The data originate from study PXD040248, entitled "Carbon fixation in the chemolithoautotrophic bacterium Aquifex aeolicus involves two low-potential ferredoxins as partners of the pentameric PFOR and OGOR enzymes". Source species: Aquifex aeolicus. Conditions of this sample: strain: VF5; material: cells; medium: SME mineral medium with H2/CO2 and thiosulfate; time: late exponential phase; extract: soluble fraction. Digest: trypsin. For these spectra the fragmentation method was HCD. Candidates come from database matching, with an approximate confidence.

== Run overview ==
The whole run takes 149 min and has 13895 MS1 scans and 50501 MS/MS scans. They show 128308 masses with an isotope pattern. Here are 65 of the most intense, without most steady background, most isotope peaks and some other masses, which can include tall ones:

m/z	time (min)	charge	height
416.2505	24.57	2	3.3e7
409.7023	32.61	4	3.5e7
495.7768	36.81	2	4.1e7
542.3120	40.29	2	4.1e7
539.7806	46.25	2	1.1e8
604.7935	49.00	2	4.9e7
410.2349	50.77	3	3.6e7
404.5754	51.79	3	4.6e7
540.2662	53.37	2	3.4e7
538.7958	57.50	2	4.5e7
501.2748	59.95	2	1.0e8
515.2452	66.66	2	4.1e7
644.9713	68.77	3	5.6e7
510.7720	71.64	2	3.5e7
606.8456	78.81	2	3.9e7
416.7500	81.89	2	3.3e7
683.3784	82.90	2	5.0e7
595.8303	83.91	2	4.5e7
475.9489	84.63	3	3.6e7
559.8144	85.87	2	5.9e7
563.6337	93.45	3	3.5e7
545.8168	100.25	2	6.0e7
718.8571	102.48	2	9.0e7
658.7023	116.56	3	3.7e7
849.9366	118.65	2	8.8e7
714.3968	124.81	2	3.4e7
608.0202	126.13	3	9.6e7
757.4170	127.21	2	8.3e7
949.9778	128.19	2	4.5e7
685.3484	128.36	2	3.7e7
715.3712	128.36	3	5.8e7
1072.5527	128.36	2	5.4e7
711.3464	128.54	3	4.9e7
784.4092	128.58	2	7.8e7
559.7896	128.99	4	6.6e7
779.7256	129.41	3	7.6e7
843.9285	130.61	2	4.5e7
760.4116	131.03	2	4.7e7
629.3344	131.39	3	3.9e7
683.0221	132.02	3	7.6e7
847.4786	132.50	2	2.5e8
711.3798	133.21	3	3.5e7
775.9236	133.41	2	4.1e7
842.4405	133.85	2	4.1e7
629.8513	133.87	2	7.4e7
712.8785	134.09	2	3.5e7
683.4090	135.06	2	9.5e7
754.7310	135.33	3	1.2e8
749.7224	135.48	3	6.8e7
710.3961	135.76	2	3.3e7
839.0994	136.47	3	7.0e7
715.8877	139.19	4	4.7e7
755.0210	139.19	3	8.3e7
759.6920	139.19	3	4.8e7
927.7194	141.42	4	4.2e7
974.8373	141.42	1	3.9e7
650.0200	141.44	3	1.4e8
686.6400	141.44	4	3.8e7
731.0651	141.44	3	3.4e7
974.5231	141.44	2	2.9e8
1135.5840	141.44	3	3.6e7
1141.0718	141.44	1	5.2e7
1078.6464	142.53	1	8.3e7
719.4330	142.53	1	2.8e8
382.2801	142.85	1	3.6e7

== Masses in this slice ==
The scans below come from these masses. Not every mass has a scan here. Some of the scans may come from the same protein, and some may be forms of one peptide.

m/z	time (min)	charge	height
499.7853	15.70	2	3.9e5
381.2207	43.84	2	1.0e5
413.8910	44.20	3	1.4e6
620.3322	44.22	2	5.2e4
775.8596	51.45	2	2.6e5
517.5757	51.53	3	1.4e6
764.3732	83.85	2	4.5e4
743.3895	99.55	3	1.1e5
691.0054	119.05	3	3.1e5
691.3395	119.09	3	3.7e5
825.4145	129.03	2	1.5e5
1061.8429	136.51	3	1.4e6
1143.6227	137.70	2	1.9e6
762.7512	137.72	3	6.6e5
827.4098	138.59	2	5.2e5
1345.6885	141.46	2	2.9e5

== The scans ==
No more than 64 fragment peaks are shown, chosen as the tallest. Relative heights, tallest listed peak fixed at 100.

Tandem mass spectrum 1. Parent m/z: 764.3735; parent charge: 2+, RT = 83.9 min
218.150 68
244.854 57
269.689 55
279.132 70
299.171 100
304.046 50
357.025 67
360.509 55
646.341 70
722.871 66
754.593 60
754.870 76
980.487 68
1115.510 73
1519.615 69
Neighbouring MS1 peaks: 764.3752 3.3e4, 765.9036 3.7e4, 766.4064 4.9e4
Peaks accounted for:
299.171: b3+
754.870: parent-H2O++
1115.510: y9+
218.150: y2+
Top hit: QGIITEEM[Oxidation]EYVAK at M+1 (confidence 0.30)

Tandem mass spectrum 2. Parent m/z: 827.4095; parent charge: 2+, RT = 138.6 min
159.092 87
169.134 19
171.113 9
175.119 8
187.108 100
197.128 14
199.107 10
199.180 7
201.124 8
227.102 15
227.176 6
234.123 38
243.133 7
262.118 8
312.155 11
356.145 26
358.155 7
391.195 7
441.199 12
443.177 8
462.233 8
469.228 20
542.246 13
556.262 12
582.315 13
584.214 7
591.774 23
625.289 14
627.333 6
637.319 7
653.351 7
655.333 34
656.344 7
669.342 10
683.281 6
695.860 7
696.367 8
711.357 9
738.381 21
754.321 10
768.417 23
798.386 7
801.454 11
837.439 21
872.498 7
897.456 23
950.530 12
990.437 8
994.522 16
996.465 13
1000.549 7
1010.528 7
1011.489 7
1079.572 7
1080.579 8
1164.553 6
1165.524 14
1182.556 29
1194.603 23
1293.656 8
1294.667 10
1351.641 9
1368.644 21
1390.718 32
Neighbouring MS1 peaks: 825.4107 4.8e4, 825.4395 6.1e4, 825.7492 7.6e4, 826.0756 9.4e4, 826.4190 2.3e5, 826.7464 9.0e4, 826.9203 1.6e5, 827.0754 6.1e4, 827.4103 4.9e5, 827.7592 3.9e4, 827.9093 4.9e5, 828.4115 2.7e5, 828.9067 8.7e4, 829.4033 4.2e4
Peaks accounted for:
187.108: b2+
159.092: imm W
655.333: b6+
1182.556: b11+
356.145: internal-PEE
897.456: b8+
768.417: b7+
1368.644: b12+
469.228: internal-PEEL
1165.524: b11-NH3+
582.315: internal-PEELI
542.246: b5+
711.357: internal-PEELIE
443.177: internal-SPEE
1011.489: b9+
637.319: b6-H2O+
627.333: a6+
1164.553: b11-H2O+
Top hit: VSPEELIENGNWVAP (confidence 0.99)
Apparently also in the isolation window: NFPVDELVLYASER (2+), giving y1+ 175.119, b2+ 262.118, y3+ 391.195, y4+ 462.233, y5+ 625.289, y6+ 738.381, y8+ 950.530, y9+ 1079.572, y10+ 1194.603, y12+ 1390.718

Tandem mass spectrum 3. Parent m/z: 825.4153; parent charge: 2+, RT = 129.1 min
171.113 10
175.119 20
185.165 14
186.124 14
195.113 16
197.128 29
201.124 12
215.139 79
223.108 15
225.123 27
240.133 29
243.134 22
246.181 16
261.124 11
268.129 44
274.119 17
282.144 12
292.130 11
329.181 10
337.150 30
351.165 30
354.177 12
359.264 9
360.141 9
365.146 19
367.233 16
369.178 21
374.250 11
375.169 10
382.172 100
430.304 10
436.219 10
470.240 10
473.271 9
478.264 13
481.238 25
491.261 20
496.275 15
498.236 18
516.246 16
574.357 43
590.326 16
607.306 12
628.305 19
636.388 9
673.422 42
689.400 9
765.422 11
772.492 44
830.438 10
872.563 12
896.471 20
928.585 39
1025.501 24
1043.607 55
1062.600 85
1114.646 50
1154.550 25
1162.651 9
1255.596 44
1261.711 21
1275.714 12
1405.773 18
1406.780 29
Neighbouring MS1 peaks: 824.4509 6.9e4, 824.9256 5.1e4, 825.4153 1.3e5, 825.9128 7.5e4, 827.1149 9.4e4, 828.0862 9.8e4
Peaks accounted for:
1255.596: y10+
1154.550: y9+
1025.501: y8+
175.119: y1+
896.471: y7+
628.305: y10++
496.275: b5+
478.264: b5-H2O+
282.144: b3+
607.306: b6-H2O+
765.422: y6+
374.250: y3+
636.388: y5+
Top hit: [Gln->pyro-Glu]-QGIITEEMEYVAKR (confidence 0.98)
Apparently also in the isolation window: EIGSFADGVVVGSALVK (2+), giving b2+ 243.134, y2+ 246.181, y3+ 359.264, y4+ 430.304, y6+ 574.357, y7+ 673.422, y8+ 772.492, y10+ 928.585, y11+ 1043.607, y12+ 1114.646, y13+ 1261.711, y15+ 1405.773

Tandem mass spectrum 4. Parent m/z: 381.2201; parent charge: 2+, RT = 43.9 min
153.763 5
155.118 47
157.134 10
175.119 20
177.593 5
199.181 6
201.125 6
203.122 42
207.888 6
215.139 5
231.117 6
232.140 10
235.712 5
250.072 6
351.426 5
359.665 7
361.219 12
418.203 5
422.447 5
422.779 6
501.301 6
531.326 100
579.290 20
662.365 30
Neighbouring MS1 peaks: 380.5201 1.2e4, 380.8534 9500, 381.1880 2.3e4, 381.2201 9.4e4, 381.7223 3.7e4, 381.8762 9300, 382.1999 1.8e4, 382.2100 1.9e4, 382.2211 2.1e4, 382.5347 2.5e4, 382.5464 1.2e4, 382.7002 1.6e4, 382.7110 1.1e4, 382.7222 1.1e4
Peaks accounted for:
531.326: y5+
203.122: a2+
662.365: y6+
175.119: y1+
361.219: y3+
231.117: b2+
Top hit: VMGIVSR (confidence 0.98)

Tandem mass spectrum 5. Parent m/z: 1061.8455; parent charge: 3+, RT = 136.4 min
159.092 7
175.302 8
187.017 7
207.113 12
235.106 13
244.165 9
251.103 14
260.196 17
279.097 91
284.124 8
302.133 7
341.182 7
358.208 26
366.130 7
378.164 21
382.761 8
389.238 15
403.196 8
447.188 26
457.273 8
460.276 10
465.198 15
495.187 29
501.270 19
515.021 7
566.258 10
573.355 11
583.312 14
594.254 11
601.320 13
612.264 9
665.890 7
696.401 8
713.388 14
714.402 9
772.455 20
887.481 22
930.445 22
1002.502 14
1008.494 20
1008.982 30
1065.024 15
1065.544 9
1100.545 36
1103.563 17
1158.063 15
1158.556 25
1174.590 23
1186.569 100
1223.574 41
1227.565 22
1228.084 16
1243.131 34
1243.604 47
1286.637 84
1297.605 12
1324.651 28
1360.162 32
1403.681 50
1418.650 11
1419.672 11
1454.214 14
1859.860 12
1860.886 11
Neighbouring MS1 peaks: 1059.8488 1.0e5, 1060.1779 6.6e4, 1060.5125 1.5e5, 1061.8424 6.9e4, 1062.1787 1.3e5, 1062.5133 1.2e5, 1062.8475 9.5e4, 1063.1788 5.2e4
Peaks accounted for:
1186.569: y22++
279.097: b2+
1286.637: y24++
1403.681: y26++
1100.545: y20++
1360.162: y25++
1324.651: b12+
447.188: b4-H2O+
1158.556: y21++ isotope
1174.590: y11+
930.445: y17++
887.481: y8+
378.164: b3+
1008.494: y18++
772.455: y7+
1103.563: y10+
260.196: y2+
465.198: b4+
1158.063: y21++
1065.024: y19++
389.238: y3+
1002.502: y9+
251.103: a2+
235.106: internal-SF
207.113: internal-SF-CO
1859.860: y17+
1418.650: y13+
594.254: b5-H2O+
573.355: y5+
460.276: y4+
612.264: b5+
284.124: internal-DVS-H2O
302.133: internal-DVS
Top hit: YDVSFSLGDALRPGC[Propionamide]IEDATDDAQLAELK (confidence 0.70)

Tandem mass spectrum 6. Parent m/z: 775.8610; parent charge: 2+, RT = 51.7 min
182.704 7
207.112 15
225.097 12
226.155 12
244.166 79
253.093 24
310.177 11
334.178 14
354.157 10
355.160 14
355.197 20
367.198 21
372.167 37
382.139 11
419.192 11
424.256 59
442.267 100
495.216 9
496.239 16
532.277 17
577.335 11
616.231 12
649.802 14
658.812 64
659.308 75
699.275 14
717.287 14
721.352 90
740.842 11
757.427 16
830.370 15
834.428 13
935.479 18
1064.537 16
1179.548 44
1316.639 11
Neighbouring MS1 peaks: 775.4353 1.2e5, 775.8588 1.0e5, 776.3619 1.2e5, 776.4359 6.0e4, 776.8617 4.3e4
Peaks accounted for:
721.352: y6+
659.308: y11++ isotope
658.812: y11++
1179.548: y10+
372.167: b3+
253.093: internal-HD
367.198: y3+
935.479: y8+
1064.537: y9+
496.239: y4+
207.112: a2+
830.370: b7+
717.287: b6+
699.275: b6-H2O+
355.160: internal-PQE
649.802: y11-H2O++
834.428: y7+
616.231: b5+
225.097: internal-HD-CO
310.177: y2+
354.157: b3-H2O+
Top hit: AYHDETLPQEGYK (confidence 0.99)

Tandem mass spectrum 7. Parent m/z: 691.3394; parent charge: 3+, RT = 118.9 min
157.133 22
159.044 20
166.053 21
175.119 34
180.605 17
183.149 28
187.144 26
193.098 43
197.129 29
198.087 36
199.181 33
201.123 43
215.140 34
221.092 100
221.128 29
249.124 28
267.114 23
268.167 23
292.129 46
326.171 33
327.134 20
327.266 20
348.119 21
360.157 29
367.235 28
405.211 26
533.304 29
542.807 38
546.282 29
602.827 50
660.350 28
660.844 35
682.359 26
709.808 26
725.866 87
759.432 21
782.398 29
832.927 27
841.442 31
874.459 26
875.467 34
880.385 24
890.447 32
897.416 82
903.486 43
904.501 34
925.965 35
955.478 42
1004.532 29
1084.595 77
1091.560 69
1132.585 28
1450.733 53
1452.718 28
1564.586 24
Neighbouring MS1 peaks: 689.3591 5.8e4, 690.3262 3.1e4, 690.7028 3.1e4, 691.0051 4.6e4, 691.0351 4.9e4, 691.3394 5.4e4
Peaks accounted for:
221.092: b2+
725.866: y13++
1091.560: y10+
1450.733: y13+
602.827: y11++
292.129: b3+
903.486: y8+
201.123: internal-LS
193.098: a2+
925.965: y17++
215.140: internal-TI
175.119: y1+
890.447: y16++
197.129: internal-TI-H2O
360.157: internal-IMD
533.304: y4+
546.282: y10++
1004.532: y9+
782.398: y14++
660.350: y12++
832.927: y15++
405.211: y3+
187.144: internal-TI-CO
Top hit: YGADTIMDLSTGEAIKETR at M+1 (confidence 0.99)

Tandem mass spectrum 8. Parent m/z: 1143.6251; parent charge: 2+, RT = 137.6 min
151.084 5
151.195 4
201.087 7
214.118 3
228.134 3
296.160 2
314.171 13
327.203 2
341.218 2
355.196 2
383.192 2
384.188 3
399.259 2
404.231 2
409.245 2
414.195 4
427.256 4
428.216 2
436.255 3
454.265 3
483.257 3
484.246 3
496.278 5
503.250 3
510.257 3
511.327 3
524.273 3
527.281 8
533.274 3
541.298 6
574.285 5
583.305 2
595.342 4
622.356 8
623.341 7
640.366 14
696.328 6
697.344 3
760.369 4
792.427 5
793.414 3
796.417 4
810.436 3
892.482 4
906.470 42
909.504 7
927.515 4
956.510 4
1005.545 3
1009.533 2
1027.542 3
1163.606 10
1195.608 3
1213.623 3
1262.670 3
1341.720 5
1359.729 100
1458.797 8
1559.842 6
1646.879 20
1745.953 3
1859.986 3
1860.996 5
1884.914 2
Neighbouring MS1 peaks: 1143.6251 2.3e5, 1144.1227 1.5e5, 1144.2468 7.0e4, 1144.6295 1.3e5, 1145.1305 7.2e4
Peaks accounted for:
1359.729: y12+
906.470: y7+
1646.879: y15+
640.366: b6+
314.171: b3+
1163.606: y10+
1458.797: y13+
622.356: b6-H2O+
623.341: b6-NH3+
909.504: b9-H2O+
201.087: b2+
1559.842: y14+
541.298: b5+
696.328: y5+
1341.720: y12-H2O+
574.285: internal-PIYEA
1860.996: y17+ isotope
427.256: b4+
927.515: b9+
760.369: internal-PIYEAW
503.250: internal-PIYE
228.134: internal-IN
810.436: b8-H2O+
1859.986: y17+
1745.953: y16+
214.118: internal-NV
524.273: b5-NH3+
1005.545: y8+
454.265: internal-PVGTV
533.274: y4+
1262.670: y11+
409.245: b4-H2O+
327.203: internal-INV
341.218: internal-IIN
404.231: y3+
355.196: internal-PVGT
399.259: a4+
296.160: b3-H2O+
Top hit: EAIINVSTVPVGTVPIYEAWK (confidence 0.99)

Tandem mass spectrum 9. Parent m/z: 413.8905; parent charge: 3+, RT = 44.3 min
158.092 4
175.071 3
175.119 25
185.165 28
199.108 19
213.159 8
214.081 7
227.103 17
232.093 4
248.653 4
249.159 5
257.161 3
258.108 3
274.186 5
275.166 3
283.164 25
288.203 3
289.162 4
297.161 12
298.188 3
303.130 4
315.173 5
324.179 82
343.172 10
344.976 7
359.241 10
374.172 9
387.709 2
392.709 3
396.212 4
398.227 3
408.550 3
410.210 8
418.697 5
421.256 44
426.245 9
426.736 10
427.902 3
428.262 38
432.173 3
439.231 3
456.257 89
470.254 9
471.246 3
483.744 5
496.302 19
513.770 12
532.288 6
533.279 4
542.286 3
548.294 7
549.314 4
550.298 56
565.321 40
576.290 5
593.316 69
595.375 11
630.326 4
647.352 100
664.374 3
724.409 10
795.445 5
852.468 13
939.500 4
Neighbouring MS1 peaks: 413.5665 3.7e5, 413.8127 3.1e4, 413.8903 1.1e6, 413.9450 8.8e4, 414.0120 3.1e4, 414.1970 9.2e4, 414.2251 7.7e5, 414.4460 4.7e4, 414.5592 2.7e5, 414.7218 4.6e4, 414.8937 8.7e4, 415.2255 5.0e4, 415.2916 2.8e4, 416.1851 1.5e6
Peaks accounted for:
647.352: y5+
456.257: b4+
324.179: y5++
593.316: b5+
550.298: y4+
421.256: y3+
565.321: a5+
428.262: a4+
175.119: y1+
199.108: internal-PE-CO
227.103: internal-PE
297.161: b5++
343.172: b3+
374.172: internal-PEF
410.210: b7++
532.288: y4-H2O+
274.186: y2+
576.290: b5-NH3+
483.744: b8++
630.326: y5-NH3+
158.092: y1-NH3+
533.279: b9++
439.231: b4-NH3+
392.709: y6++
257.161: y2-NH3+
542.286: y9++
Top hit: REGLHPEFVR (confidence 0.99)
Apparently also in the isolation window: VLSSGAEVHAIR (3+), giving b2+ 213.159, y2+ 288.203, y3+ 359.241, y4+ 496.302, y6+ 724.409, y7+ 795.445, y8+ 852.468, y9+ 939.500

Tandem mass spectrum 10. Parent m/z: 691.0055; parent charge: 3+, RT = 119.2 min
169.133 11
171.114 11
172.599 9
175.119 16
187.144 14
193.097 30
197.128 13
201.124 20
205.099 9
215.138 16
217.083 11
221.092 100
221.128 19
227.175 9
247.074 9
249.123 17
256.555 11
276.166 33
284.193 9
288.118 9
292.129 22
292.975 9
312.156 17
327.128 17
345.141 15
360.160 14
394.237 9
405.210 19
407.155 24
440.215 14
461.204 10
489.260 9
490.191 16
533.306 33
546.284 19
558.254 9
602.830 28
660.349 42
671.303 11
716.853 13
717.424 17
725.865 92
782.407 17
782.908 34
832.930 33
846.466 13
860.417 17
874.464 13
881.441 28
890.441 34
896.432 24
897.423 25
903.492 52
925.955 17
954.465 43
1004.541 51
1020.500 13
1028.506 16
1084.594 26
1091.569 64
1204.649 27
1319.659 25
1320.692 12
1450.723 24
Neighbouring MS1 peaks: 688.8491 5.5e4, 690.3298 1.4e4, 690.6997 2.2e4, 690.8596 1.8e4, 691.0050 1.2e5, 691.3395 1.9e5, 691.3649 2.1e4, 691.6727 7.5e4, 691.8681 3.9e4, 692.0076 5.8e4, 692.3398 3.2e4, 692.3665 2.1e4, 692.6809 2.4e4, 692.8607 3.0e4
Peaks accounted for:
221.092: b2+
725.865: y13++
1091.569: y10+
903.492: y8+
1004.541: y9+
954.465: y18++
660.349: y12++
890.441: y16++
276.166: y2+
832.930: y15++
533.306: y4+
193.097: a2+
602.830: y11++
881.441: y16-H2O++
1204.649: y11+
1450.723: y13+
407.155: b4+
292.129: b3+
201.124: internal-LS
546.284: y10++
405.210: y3+
717.424: y6+
782.407: y14++
925.955: y17++
215.138: internal-TI
175.119: y1+
490.191: b5-H2O+
345.141: internal-GADT
360.160: internal-IMD
187.144: internal-TI-CO
716.853: y13-H2O++
846.466: y7+
197.128: internal-TI-H2O
217.083: internal-DT
461.204: internal-DTIM
247.074: internal-MD
288.118: internal-ADT
Top hit: YGADTIMDLSTGEAIKETR (confidence 0.99)

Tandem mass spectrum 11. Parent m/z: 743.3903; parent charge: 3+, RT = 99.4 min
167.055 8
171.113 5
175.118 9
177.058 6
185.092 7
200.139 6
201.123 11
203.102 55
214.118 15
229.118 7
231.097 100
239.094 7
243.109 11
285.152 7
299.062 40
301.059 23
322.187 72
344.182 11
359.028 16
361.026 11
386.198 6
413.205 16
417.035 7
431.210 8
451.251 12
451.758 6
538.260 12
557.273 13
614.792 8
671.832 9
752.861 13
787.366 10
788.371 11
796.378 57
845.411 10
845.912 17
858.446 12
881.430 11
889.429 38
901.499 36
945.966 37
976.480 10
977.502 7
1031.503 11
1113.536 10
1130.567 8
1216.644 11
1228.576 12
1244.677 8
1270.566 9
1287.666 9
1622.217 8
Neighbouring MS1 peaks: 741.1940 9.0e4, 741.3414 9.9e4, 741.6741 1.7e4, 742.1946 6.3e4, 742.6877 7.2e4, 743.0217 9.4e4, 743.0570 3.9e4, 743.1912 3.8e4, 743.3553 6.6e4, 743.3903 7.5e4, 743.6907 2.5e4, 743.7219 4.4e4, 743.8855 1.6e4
Peaks accounted for:
901.499: y8+
214.118: b2+
451.251: y8++
858.446: y17++
1216.644: y11+
201.123: y2-NH3+
1287.666: y12+
285.152: b3+
200.139: y2-H2O+
Top hit: VNANIGNSGLASDIPTEVEKAK at M+1 (confidence 0.90)

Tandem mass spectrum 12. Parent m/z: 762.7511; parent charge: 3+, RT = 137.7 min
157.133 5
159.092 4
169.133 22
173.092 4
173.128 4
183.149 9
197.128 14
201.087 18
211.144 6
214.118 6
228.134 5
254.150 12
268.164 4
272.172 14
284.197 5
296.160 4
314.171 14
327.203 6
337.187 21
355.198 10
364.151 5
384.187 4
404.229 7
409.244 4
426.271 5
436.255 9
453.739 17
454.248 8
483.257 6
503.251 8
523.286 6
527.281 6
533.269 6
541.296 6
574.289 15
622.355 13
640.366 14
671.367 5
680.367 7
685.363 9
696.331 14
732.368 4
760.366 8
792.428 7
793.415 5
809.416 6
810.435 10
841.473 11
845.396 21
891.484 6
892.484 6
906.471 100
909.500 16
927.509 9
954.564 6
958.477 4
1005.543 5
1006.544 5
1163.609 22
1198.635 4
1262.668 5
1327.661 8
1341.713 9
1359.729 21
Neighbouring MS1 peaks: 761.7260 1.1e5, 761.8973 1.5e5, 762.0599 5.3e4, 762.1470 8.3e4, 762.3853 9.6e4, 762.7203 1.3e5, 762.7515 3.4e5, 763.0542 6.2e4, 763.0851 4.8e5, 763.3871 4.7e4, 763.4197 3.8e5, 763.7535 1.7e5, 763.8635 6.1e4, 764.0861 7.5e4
The same neutral mass as scan 8, at another charge and at about the same time. Shared peaks include scan 8's y3+, y4+, y5+, y7+, y8+, y10+, y11+ and y12+.
Peaks accounted for:
906.471: y7+
169.133: internal-VP-CO
1163.609: y10+
1359.729: y12+
201.087: b2+
453.739: y7++
909.500: b9-H2O+
574.289: internal-PIYEA
314.171: b3+
640.366: b6+
696.331: y5+
197.128: internal-VP
622.355: b6-H2O+
254.150: internal-PVG
355.198: internal-PVGT
810.435: b8-H2O+
1341.713: y12-H2O+
927.509: b9+
183.149: internal-PI-CO
503.251: internal-PIYE
760.366: internal-PIYEAW
404.229: y3+
680.367: y12++
523.286: b5-H2O+
214.118: internal-NV
541.296: b5+
533.269: y4+
327.203: internal-INV
809.416: y6+
211.144: internal-PI
364.151: internal-YEA
1262.668: y11+
671.367: y12-H2O++
228.134: internal-IN
1006.544: y8+ isotope
1005.543: y8+
173.092: a2+
296.160: b3-H2O+
159.092: imm W
409.244: b4-H2O+
Top hit: EAIINVSTVPVGTVPIYEAWK (confidence 0.99)
Apparently also in the isolation window: RLEIISEIEDEIC[Carbamidomethyl]GENIPR (3+), giving y2+ 272.172, y6+ 685.363, b7+ 841.473, y7+ 845.396, b8+ 954.564, y8+ 958.477, b10+ 1198.635

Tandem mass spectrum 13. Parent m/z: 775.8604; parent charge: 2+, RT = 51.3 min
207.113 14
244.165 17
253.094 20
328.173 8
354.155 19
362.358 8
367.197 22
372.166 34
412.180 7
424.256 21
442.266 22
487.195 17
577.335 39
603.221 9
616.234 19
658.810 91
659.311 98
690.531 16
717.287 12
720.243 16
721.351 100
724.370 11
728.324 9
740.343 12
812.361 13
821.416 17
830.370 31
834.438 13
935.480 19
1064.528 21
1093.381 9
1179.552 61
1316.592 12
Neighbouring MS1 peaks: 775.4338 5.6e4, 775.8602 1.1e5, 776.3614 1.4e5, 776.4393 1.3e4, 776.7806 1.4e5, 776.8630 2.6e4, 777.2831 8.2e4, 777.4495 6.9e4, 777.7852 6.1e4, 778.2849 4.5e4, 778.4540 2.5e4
Same precursor as scan 6 and at about the same time. Recurring here: that scan's b7+, y3+, y6+, y7+, y8+, y9+, y10+ and y11++.
Peaks accounted for:
721.351: y6+
659.311: y11++ isotope
658.810: y11++
1179.552: y10+
372.166: b3+
830.370: b7+
367.197: y3+
1064.528: y9+
253.094: internal-HD
935.480: y8+
354.155: b3-H2O+
616.234: b5+
487.195: b4+
207.113: a2+
834.438: y7+
812.361: b7-H2O+
1316.592: y11+
717.287: b6+
740.343: y12++
412.180: internal-PQEG
Top hit: AYHDETLPQEGYK (confidence 0.99)

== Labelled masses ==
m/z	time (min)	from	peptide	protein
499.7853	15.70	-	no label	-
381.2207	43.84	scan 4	VMGIVSR	thiC
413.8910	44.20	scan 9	REGLHPEFVR	thiC
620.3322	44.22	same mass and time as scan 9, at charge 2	REGLHPEFVR	thiC
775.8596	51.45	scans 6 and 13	AYHDETLPQEGYK	thiC
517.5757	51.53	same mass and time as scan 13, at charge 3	AYHDETLPQEGYK	thiC
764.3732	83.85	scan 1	QGIITEEM[Oxidation]EYVAK at M+1 (only a guess)	thiC, if the peptide is right
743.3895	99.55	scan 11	VNANIGNSGLASDIPTEVEKAK at M+1	thiC
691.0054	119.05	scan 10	YGADTIMDLSTGEAIKETR	thiC
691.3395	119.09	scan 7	YGADTIMDLSTGEAIKETR at M+1	thiC
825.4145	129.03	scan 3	[Gln->pyro-Glu]-QGIITEEMEYVAKR	thiC
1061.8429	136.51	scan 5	YDVSFSLGDALRPGC[Propionamide]IEDATDDAQLAELK (uncertain)	thiC, if the peptide is right
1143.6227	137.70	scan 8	EAIINVSTVPVGTVPIYEAWK	thiC
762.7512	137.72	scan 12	EAIINVSTVPVGTVPIYEAWK	thiC
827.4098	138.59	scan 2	VSPEELIENGNWVAP	thiC
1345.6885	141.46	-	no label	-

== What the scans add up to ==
- Scans 2, 3, 4, 6, 7, 8, 9, 10, 11, 12 and 13: 8 peptides of Phosphomethylpyrimidine synthase (thiC, O67259). These scans cover residues 24-46, 78-99, 104-143, 190-196, 406-418 and 443-457 of its 457 residues. Scans 1 and 5 may belong here too.